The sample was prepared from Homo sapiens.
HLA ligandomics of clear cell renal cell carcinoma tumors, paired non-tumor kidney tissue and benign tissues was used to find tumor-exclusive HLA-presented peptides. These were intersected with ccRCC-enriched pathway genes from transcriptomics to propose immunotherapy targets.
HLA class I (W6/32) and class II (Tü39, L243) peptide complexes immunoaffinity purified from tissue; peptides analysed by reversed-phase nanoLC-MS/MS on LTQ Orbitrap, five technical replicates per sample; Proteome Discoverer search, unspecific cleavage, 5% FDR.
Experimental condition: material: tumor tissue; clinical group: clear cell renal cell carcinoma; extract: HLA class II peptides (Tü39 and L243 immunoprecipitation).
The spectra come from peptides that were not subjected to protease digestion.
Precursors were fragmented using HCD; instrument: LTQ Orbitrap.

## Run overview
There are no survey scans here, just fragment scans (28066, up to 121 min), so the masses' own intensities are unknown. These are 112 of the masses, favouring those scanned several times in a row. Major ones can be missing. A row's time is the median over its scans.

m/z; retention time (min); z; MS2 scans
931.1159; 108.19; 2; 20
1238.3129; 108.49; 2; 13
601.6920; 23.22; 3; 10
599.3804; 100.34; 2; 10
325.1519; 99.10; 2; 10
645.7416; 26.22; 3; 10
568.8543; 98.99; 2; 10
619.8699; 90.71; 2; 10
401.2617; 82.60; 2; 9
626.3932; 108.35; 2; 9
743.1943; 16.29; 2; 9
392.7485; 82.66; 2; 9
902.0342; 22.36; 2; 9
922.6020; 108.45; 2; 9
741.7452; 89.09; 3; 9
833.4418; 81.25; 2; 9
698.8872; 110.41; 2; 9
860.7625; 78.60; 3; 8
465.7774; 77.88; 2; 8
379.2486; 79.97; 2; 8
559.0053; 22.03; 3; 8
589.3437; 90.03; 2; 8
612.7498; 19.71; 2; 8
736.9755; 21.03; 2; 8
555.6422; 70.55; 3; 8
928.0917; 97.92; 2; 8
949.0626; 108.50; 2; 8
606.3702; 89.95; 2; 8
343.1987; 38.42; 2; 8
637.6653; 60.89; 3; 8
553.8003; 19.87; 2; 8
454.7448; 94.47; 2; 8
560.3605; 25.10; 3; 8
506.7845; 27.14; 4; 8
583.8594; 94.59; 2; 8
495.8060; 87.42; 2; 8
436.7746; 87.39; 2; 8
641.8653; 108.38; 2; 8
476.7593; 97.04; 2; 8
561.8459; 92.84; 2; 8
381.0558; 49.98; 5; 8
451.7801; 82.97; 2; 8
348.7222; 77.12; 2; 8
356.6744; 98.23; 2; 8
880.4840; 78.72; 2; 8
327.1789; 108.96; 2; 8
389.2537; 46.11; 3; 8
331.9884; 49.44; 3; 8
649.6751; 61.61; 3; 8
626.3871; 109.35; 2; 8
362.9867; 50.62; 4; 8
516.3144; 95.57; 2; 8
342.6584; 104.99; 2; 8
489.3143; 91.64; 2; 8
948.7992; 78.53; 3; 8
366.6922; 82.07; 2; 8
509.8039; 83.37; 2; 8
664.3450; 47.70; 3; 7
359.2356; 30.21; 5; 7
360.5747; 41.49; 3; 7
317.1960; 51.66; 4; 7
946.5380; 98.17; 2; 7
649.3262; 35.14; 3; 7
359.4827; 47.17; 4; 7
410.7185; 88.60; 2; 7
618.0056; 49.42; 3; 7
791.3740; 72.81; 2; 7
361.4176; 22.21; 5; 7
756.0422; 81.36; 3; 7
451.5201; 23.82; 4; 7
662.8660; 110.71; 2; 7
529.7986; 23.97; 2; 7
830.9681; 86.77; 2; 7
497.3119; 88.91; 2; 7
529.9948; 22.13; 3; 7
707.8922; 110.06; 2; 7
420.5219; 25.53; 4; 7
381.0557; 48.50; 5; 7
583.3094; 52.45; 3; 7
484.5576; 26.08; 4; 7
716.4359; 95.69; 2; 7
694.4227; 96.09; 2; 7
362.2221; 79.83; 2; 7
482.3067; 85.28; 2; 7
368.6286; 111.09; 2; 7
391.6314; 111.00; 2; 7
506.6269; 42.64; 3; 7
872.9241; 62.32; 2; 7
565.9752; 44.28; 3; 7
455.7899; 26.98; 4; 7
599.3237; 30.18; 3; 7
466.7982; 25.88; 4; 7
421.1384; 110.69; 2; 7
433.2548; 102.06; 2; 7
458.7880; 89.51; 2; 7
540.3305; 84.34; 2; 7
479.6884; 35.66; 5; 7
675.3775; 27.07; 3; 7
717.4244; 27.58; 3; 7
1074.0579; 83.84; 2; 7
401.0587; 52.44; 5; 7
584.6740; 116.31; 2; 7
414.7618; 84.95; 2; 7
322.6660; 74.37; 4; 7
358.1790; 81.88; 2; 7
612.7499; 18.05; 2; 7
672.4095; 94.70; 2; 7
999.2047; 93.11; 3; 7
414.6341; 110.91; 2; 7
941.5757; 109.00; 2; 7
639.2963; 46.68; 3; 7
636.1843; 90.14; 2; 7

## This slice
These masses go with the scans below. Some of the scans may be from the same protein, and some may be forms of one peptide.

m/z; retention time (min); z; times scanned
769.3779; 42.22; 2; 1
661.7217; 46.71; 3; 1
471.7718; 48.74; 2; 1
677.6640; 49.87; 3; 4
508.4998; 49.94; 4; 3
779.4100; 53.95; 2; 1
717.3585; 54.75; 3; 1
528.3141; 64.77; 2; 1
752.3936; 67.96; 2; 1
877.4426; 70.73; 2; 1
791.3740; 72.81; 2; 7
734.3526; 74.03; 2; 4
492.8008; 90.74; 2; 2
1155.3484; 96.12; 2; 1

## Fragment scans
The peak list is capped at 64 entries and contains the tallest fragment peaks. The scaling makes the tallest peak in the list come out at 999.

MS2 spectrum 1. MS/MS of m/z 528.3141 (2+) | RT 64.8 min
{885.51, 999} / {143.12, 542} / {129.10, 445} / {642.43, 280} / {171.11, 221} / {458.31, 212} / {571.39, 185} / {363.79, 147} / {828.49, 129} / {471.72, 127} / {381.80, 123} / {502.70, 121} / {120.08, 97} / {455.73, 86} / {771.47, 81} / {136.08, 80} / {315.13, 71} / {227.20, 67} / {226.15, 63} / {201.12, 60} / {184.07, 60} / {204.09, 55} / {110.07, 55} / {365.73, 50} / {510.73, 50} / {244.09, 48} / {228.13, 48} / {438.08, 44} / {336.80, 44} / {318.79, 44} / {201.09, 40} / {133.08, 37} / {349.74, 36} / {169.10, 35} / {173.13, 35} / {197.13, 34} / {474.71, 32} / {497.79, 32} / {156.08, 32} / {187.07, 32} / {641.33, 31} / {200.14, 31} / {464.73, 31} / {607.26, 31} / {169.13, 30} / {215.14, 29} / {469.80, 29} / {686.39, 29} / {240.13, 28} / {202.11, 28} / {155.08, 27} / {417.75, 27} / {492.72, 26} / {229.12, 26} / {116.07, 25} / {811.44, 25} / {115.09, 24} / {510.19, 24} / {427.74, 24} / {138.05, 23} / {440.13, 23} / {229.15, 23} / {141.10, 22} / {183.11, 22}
Annotated peaks: 885.51 y9; 143.12 a2; 642.43 y6; 171.11 b2; 458.31 y4; 571.39 y5; 828.49 y8; 771.47 y7; 315.13 internal GGEA; 244.09 internal GGE; 228.13 b3; 201.09 internal EA; 187.07 internal GE; 200.14 a3; 811.44 b9
Proposed peptide: AVGGEALGRLL, 0.99
From: Hemoglobin subunit delta (HBD, P02042) (or a close relative)

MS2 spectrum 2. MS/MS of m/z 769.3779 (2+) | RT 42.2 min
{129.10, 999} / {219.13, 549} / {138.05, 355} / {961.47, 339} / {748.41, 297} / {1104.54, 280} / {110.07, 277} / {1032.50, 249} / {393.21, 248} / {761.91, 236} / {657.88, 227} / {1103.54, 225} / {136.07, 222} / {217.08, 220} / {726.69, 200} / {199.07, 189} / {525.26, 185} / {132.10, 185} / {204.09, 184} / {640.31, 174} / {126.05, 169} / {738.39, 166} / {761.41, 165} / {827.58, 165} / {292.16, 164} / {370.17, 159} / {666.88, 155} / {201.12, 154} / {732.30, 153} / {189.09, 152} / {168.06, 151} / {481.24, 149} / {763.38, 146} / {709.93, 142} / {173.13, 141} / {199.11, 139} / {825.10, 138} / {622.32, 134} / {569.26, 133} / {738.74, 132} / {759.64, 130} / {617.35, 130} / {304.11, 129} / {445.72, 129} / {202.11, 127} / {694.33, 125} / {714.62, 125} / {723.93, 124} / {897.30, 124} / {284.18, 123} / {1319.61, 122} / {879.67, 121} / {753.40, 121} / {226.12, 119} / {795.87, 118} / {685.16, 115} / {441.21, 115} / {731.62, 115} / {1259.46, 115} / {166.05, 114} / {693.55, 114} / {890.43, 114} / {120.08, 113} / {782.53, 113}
Annotated peaks: 219.13 y2; 961.47 b10; 1104.54 b12 13C; 1032.50 b11; 393.21 b3; 1103.54 b12; 136.07 immonium Y; 132.10 y1; 292.16 b2; 370.17 internal PSGQ; 201.12 y2-H2O; 481.24 b10^2; 304.11 internal SES; 445.72 b9^2; 1319.61 b14; 441.21 internal PSGQA; 890.43 b9
Proposed peptide: KYTPSGQAGAAASESL, 0.99
From: Fructose-bisphosphate aldolase A (ALDOA, P04075)

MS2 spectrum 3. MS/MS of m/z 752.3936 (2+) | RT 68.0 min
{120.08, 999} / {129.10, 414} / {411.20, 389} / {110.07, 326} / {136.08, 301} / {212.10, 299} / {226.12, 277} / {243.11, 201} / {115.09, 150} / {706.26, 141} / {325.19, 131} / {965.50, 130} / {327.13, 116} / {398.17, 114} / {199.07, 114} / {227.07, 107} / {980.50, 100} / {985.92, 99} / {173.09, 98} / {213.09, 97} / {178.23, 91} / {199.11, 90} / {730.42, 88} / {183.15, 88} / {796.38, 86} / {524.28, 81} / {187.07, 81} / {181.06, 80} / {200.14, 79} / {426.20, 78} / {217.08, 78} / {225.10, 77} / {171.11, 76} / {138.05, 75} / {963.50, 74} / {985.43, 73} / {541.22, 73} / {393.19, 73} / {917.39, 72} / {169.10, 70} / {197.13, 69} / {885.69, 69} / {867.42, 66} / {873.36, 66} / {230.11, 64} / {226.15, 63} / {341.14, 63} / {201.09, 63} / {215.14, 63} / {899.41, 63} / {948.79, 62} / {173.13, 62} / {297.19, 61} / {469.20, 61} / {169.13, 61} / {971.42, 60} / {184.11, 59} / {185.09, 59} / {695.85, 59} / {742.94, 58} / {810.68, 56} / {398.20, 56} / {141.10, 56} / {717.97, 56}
Annotated peaks: 411.20 y4; 110.07 immonium H; 243.11 y2; 965.50 y10; 327.13 internal PDN; 980.50 b10; 183.15 a2; 796.38 b8; 524.28 y5; 426.20 internal PDNV; 225.10 y2-H2O; 541.22 internal PDNVD; 393.19 y4-H2O; 695.85 y14^2
Proposed peptide: IPDNVDAALALPAHS, 0.90
From: Vitronectin (VTN, P04004)

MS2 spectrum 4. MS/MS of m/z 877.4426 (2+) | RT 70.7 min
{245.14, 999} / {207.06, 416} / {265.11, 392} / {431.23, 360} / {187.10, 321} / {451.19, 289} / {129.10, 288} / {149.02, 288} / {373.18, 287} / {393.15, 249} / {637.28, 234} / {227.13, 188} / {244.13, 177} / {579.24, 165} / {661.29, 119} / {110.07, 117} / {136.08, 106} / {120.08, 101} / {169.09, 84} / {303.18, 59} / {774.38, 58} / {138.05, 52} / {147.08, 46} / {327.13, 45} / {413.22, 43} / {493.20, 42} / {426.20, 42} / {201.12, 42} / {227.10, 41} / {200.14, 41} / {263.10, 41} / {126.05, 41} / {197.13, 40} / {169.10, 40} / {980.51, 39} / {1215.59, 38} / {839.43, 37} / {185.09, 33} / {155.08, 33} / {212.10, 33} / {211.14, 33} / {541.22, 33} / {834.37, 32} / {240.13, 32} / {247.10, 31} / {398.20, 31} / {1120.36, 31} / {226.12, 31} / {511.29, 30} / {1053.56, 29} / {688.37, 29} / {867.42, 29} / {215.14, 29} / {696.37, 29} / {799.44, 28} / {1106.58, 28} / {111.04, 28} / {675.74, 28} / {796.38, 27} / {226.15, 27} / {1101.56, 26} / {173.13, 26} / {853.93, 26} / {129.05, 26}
Relative to scan 3, the neutral mass is about 250.10 Da heavier. Shared peaks include that scan's b8 and b10. Moved by the same mass: that scan's y2 to 493.20 (y4 here), y4 to 661.29 (y6 here), y5 to 774.38 (y7 here), y10 to 1215.59 (y12 here).
Annotated peaks: 637.28 b6-NH3; 661.29 y6; 110.07 immonium H; 136.08 immonium Y; 774.38 y7; 493.20 y4; 980.51 b10; 1215.59 y12; 211.14 b2; 796.38 b8
Proposed peptide: IPDNVDAALALPAHSYS, 0.90
From: Vitronectin (VTN, P04004)

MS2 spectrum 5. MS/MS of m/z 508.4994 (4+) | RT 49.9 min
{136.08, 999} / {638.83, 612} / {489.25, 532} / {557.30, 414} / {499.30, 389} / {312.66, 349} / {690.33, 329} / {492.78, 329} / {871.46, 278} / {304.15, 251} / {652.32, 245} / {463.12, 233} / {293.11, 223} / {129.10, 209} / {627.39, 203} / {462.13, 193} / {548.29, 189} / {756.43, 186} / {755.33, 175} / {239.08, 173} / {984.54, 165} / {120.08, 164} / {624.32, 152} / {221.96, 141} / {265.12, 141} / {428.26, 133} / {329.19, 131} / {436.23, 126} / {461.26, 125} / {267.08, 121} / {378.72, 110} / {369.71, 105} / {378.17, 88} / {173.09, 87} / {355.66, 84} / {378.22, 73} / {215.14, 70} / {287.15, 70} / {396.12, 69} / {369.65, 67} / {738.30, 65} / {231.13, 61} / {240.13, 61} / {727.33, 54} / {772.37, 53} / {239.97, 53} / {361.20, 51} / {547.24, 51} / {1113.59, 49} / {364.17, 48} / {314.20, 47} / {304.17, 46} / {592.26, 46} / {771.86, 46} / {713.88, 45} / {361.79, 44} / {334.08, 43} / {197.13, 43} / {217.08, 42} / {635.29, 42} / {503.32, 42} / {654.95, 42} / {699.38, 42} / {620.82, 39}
Annotated peaks: 136.08 immonium Y; 638.83 y11^2; 489.25 b4; 557.30 y10^2; 499.30 y5; 690.33 y12^2; 492.78 y9^2; 871.46 y8; 652.32 b5; 293.11 internal YE; 627.39 y6; 548.29 y10-H2O^2; 756.43 y7; 755.33 b6; 239.08 internal YC-CO; 984.54 y9; 120.08 immonium F; 624.32 a5; 265.12 internal YE-CO; 428.26 y4; 329.19 y3; 436.23 y8^2; 461.26 a4; 267.08 internal YC; 378.72 y7^2; 369.71 y7-H2O^2; 378.17 b6^2; 173.09 y2; 287.15 b2-NH3; 396.12 internal CYE; 369.65 b6-NH3^2; 738.30 b6-NH3; 727.33 a6; 772.37 y13^2 13C; 361.20 b3; 1113.59 y10; 314.20 y6^2; 304.17 b2; 771.86 y13^2; 635.29 b5-NH3
Proposed peptide: FRGQYCYELDEKAVRPG, 0.99
From: Vitronectin (VTN, P04004)

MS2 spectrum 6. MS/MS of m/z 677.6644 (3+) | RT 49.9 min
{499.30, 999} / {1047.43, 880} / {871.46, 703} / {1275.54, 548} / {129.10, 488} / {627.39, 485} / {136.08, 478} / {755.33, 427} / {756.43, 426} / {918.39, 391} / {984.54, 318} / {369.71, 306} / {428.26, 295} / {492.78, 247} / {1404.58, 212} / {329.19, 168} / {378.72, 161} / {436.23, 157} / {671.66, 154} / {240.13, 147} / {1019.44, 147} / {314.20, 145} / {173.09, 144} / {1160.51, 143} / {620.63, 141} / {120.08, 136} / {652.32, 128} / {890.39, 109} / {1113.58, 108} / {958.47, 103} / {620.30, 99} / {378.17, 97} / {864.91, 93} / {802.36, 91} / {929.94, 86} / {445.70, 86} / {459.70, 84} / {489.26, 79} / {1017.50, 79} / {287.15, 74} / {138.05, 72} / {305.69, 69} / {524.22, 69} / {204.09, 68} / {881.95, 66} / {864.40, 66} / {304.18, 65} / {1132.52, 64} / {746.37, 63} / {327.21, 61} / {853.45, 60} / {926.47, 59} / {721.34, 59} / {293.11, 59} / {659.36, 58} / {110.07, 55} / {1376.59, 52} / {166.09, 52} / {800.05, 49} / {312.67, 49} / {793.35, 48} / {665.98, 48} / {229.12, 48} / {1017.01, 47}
Same neutral mass as scan 5, at another charge and at about the same time. Recurring here: that scan's y6^2, y7, y7^2, y8, y8^2, y9, y9^2 and y10.
Annotated peaks: 499.30 y5; 1047.43 b8; 871.46 y8; 1275.54 b10; 627.39 y6; 136.08 immonium Y; 755.33 b6; 756.43 y7; 918.39 b7; 984.54 y9; 369.71 y7-H2O^2; 428.26 y4; 492.78 y9^2; 1404.58 b11; 329.19 y3; 378.72 y7^2; 436.23 y8^2; 671.66 p-H2O^3; 1019.44 a8; 314.20 y6^2; 173.09 y2; 1160.51 b9; 120.08 immonium F; 652.32 b5; 890.39 a7; 1113.58 y10; 378.17 b6^2; 864.91 y15^2 13C; 802.36 b13^2; 929.94 b15^2; 459.70 b7^2; 489.26 b4; 287.15 b2-NH3; 305.69 y6-NH3^2; 524.22 b8^2; 864.40 y15^2; 304.18 b2; 1132.52 a9; 327.21 internal AVR; 853.45 y8-H2O; 293.11 internal YE; 1376.59 a11; 793.35 b13-H2O^2; 229.12 internal LD
Proposed peptide: FRGQYCYELDEKAVRPG, 0.99
From: Vitronectin (VTN, P04004)

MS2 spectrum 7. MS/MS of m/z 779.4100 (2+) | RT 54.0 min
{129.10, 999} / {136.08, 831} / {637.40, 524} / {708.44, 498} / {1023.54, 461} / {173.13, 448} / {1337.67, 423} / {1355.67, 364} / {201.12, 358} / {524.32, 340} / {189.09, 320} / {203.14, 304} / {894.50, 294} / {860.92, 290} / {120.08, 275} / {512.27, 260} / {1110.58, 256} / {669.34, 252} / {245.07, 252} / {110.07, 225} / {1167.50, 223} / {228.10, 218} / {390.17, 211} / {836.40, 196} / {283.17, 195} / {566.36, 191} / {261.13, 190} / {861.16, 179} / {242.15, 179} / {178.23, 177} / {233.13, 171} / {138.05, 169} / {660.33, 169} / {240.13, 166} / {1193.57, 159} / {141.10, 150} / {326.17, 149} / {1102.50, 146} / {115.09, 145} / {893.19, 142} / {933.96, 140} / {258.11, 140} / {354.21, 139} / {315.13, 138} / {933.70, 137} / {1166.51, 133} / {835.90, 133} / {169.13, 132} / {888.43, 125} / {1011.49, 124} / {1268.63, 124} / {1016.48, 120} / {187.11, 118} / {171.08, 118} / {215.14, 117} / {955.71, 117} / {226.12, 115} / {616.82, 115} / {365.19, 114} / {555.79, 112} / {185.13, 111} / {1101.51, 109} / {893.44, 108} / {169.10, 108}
Annotated peaks: 637.40 b7; 708.44 b8; 1023.54 b11; 1337.67 b15-H2O; 1355.67 b15; 524.32 b6; 203.14 y2; 894.50 b10; 512.27 b11^2; 1110.58 b12; 669.34 b15-H2O^2; 283.17 internal PGK; 566.36 internal PGKGIL; 141.10 a2; 258.11 internal AAD; 354.21 b4; 1268.63 b14; 1016.48 y11-H2O; 226.12 b3; 555.79 b12^2; 185.13 y2-H2O; 169.10 b2
Proposed peptide: APGKGILAADESTGSIA, 0.99
From: Fructose-bisphosphate aldolase A (ALDOA, P04075)

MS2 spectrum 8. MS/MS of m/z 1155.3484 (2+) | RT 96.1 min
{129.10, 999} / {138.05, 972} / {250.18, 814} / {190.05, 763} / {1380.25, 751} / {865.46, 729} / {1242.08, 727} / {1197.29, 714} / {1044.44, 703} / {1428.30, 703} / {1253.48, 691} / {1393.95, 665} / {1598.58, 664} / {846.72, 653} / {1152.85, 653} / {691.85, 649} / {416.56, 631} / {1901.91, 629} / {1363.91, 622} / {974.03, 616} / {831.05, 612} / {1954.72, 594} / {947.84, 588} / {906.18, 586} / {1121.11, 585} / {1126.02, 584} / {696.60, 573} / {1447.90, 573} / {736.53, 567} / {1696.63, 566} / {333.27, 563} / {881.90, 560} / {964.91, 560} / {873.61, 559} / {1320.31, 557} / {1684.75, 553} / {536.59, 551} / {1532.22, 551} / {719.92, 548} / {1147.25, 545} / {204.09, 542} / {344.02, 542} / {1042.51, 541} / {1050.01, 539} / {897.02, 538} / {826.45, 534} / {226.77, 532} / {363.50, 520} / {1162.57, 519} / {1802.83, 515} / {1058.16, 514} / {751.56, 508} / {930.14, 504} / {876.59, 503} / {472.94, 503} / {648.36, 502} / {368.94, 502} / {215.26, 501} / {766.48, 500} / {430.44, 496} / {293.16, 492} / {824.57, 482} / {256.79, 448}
Annotated peaks: -
Proposed peptide: no peptide assigned

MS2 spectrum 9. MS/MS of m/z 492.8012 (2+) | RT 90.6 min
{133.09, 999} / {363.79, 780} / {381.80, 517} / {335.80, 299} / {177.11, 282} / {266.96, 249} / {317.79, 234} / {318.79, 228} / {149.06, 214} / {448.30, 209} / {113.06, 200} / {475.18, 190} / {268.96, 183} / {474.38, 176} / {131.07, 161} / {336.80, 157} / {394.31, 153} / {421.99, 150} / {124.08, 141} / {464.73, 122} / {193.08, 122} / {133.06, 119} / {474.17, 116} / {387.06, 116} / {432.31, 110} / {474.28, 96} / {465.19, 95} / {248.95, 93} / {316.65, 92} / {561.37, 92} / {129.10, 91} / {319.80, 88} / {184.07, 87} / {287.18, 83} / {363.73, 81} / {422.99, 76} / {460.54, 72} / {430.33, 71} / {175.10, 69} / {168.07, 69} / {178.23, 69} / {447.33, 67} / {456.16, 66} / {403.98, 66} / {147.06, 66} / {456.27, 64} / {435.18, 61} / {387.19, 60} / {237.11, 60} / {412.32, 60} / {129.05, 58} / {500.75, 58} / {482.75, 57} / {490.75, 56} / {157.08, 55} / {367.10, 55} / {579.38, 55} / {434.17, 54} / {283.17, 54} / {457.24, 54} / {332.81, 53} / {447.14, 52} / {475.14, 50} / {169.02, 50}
Annotated peaks: -
Proposed peptide: none found

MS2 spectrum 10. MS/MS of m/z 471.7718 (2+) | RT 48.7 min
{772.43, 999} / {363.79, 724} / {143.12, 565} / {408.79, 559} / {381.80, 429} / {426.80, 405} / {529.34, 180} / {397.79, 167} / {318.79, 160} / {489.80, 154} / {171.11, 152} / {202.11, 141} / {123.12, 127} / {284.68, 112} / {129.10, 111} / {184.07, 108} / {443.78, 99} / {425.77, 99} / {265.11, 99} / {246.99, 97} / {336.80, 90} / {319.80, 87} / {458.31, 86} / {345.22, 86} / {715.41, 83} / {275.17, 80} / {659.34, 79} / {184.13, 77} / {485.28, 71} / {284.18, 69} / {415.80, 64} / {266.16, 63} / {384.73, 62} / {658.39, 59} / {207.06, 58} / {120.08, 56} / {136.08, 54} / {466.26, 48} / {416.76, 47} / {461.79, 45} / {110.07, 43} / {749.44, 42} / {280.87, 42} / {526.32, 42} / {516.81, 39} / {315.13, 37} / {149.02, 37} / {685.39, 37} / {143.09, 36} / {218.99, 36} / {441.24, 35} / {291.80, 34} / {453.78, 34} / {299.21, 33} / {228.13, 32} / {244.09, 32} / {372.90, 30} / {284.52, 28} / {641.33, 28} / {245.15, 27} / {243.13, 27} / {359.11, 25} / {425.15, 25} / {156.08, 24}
Against scan 1, this peptide measures about 113.08 Da lighter. Shared peaks include scan 1's b2 and b3. Shifted by that mass: scan 1's y4 to 345.22 (y3 here), y5 to 458.31 (y4 here), y6 to 529.34 (y5 here), y7 to 658.39 (y6 here), y8 to 715.41 (y7 here).
Annotated peaks: 772.43 y8; 143.12 a2; 529.34 y5; 171.11 b2; 458.31 y4; 345.22 y3; 715.41 y7; 658.39 y6; 315.13 internal GGEA; 228.13 b3; 244.09 internal GGE
Proposed peptide: AVGGEALGRL, 0.98
From: Hemoglobin subunit delta (HBD, P02042) (or a close relative)

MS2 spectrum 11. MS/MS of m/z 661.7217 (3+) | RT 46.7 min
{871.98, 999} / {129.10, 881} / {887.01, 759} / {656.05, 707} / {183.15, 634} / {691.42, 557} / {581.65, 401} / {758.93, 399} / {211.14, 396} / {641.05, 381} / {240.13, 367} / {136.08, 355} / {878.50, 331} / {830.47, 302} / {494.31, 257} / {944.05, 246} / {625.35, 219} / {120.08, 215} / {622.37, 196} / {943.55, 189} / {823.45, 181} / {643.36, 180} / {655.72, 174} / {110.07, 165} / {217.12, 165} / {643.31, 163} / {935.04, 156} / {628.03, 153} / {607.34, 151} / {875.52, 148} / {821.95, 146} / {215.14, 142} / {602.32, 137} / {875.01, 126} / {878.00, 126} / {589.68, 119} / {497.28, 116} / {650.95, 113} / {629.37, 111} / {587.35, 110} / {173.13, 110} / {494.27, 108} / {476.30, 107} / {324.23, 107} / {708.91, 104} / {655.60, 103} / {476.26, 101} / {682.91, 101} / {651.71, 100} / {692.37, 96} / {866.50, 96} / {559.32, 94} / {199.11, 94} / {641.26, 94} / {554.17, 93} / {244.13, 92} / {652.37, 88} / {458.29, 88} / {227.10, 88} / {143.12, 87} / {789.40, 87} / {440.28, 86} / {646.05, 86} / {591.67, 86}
Annotated peaks: 887.01 y15^2; 656.05 p-NH3^3; 183.15 a2; 691.42 y12^2; 211.14 b2; 136.08 immonium Y; 878.50 y15-NH3^2; 830.47 y14^2; 944.05 y16^2 13C; 943.55 y16^2; 655.72 p-H2O^3; 217.12 y2; 935.04 y16-NH3^2; 875.52 b15-H2O^2 13C; 821.95 y14-NH3^2; 602.32 b5; 875.01 b15-H2O^2; 878.00 y15-H2O^2; 629.37 y16^3; 324.23 b3; 199.11 y2-H2O; 591.67 y15^3
Proposed peptide: PIIYDIRARPRKISSPT, 0.90
From: Prohibitin-2 (PHB2, Q99623)

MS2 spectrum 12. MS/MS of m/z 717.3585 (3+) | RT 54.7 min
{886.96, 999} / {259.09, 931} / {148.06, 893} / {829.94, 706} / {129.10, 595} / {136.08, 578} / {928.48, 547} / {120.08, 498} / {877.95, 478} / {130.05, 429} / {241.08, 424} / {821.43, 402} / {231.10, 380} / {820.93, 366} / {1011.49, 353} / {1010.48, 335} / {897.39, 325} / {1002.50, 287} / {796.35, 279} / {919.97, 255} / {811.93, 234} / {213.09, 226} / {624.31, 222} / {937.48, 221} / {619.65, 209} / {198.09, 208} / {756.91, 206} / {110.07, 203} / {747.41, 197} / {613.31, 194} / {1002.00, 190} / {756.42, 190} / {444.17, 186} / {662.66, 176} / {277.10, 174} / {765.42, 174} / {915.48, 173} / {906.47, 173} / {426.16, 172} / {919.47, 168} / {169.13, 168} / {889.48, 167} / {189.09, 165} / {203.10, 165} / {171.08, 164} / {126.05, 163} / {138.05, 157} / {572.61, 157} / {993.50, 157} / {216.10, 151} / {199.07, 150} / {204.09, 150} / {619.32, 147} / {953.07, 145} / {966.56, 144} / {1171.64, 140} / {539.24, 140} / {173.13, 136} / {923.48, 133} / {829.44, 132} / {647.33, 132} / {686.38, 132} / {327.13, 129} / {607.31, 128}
Annotated peaks: 886.96 b17^2; 259.09 y2-H2O; 148.06 y1; 829.94 b16^2; 928.48 b18-H2O^2; 877.95 b17-H2O^2; 130.05 y1-H2O; 821.43 b16-H2O^2 13C; 231.10 internal TE; 820.93 b16-H2O^2; 1002.50 y19-NH3^2; 213.09 internal TE-H2O; 937.48 b18^2; 198.09 internal QS-H2O; 756.91 b15-H2O^2 13C; 1002.00 b19^2; 756.42 b15-H2O^2; 444.17 b5-H2O; 277.10 y2; 765.42 b15^2; 189.09 a2; 203.10 internal TE-CO; 993.50 b19-NH3^2; 216.10 internal QS; 199.07 b2-H2O; 1171.64 b11; 686.38 b13^2
Proposed peptide: ESTGSIAKRLQSIGTENTEE, 0.90
From: Fructose-bisphosphate aldolase A (ALDOA, P04075)

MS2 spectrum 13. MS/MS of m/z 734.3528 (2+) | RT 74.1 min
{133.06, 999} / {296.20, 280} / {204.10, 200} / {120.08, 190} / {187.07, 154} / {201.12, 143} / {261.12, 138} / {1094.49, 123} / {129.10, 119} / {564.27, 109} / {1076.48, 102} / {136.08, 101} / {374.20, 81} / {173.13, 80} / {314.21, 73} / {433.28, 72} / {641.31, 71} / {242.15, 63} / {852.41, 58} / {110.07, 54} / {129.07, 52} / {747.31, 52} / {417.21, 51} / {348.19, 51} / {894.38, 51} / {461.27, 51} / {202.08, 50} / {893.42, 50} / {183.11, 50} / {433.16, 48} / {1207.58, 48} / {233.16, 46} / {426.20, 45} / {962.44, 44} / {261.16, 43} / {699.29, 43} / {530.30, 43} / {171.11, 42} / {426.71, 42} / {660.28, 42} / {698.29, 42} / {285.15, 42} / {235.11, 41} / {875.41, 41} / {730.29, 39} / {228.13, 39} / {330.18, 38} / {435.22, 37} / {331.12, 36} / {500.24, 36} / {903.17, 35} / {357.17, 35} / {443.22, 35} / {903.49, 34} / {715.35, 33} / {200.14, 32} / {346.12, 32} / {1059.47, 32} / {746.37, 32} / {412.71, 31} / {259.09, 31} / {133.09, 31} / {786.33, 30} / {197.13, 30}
Annotated peaks: 133.06 y1; 296.20 b3-H2O; 204.10 y2; 120.08 immonium F; 187.07 y2-NH3; 201.12 b2; 261.12 y3; 1094.49 b10; 1076.48 b10-H2O; 374.20 y4; 173.13 a2; 314.21 b3; 433.28 a4; 242.15 internal LGA; 129.07 internal GA; 348.19 internal SLF; 461.27 b4; 202.08 internal SN; 893.42 b8; 183.11 b2-H2O; 433.16 internal SSEE; 1207.58 b11; 233.16 internal LF-CO; 962.44 b9-H2O; 261.16 internal LF; 530.30 b5-H2O; 171.11 internal LG; 285.15 internal NLG; 235.11 internal FS; 875.41 b8-H2O; 228.13 internal NL; 330.18 internal SLF-H2O; 435.22 internal SLFS; 331.12 internal ESN; 357.17 y4-NH3; 200.14 internal NL-CO; 346.12 internal SEE; 746.37 b7-H2O; 259.09 internal EE
Proposed peptide: LSLFSSEESNLGAN, 0.99
From: Vitronectin (VTN, P04004)

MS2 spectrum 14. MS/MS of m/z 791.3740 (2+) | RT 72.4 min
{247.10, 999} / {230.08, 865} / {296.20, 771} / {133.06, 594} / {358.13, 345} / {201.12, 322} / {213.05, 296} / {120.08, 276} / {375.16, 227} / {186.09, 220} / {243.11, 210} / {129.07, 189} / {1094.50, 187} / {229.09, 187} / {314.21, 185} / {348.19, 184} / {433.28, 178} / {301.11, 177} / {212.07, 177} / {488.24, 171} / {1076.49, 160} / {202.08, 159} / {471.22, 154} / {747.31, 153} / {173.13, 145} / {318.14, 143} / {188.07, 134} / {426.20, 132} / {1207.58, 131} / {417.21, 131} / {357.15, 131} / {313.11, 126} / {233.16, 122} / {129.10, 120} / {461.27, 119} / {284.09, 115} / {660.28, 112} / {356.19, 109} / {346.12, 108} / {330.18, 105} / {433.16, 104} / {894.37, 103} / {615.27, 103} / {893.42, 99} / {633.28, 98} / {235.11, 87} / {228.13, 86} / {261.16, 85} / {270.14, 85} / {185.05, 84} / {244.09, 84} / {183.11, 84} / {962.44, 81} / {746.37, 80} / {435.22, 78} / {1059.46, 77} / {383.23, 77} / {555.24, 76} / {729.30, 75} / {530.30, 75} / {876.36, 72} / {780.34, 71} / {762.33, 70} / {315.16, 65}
Compared with scan 13, the neutral mass is about 114.04 Da heavier. Recurring here: scan 13's b2, b3, b4, b8, b10, b11 and y1. Moved by the same mass: that scan's y2 to 318.14 (y3 here), y3 to 375.16 (y4 here), y4 to 488.24 (y5 here).
Annotated peaks: 247.10 y2; 230.08 y2-NH3; 296.20 b3-H2O; 133.06 y1; 358.13 y4-NH3; 201.12 b2; 120.08 immonium F; 375.16 y4; 186.09 internal AN; 243.11 internal GAN; 129.07 internal GA; 1094.50 b10; 229.09 y2-H2O; 314.21 b3; 348.19 internal SLF; 433.28 a4; 301.11 y3-NH3; 488.24 y5; 1076.49 b10-H2O; 202.08 internal SN; 471.22 y5-NH3; 173.13 a2; 318.14 y3; 1207.58 b11; 357.15 y4-H2O; 233.16 internal LF-CO; 461.27 b4; 356.19 internal NLGA; 346.12 internal SEE; 330.18 internal SLF-H2O; 433.16 internal SSEE; 893.42 b8; 235.11 internal FS; 228.13 internal NL; 261.16 internal LF; 183.11 b2-H2O; 962.44 b9-H2O; 746.37 b7-H2O; 435.22 internal SLFS; 530.30 b5-H2O; 315.16 internal SNL
Proposed peptide: LSLFSSEESNLGANN, 0.99
From: Vitronectin (VTN, P04004)

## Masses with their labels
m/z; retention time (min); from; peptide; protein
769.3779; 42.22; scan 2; KYTPSGQAGAAASESL; ALDOA
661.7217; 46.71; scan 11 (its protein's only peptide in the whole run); PIIYDIRARPRKISSPT; PHB2 (rests on one peptide)
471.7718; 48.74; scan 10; AVGGEALGRL; HBD (or a close relative)
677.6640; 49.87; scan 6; FRGQYCYELDEKAVRPG; VTN
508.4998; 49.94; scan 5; FRGQYCYELDEKAVRPG; VTN
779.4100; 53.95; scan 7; APGKGILAADESTGSIA; ALDOA
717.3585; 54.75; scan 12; ESTGSIAKRLQSIGTENTEE; ALDOA
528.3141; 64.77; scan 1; AVGGEALGRLL; HBD (or a close relative)
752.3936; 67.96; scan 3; IPDNVDAALALPAHS; VTN
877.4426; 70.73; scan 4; IPDNVDAALALPAHSYS; VTN
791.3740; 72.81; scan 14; LSLFSSEESNLGANN; VTN
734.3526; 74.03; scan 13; LSLFSSEESNLGAN; VTN
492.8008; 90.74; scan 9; no label; -
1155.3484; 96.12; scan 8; no label; -

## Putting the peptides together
- Scans 1 and 10: 2 peptides of Hemoglobin subunit delta (HBD, P02042). These scans cover residues 23-33 of its 147 residues.
- Scans 2, 7 and 12: 3 peptides of Fructose-bisphosphate aldolase A (ALDOA, P04075). These scans cover residues 25-54 and 342-357 of its 364 residues.
- Scans 3, 4, 5, 6, 13 and 14: 5 peptides of Vitronectin (VTN, P04004). These scans cover residues 175-191, 250-266 and 402-416 of its 478 residues.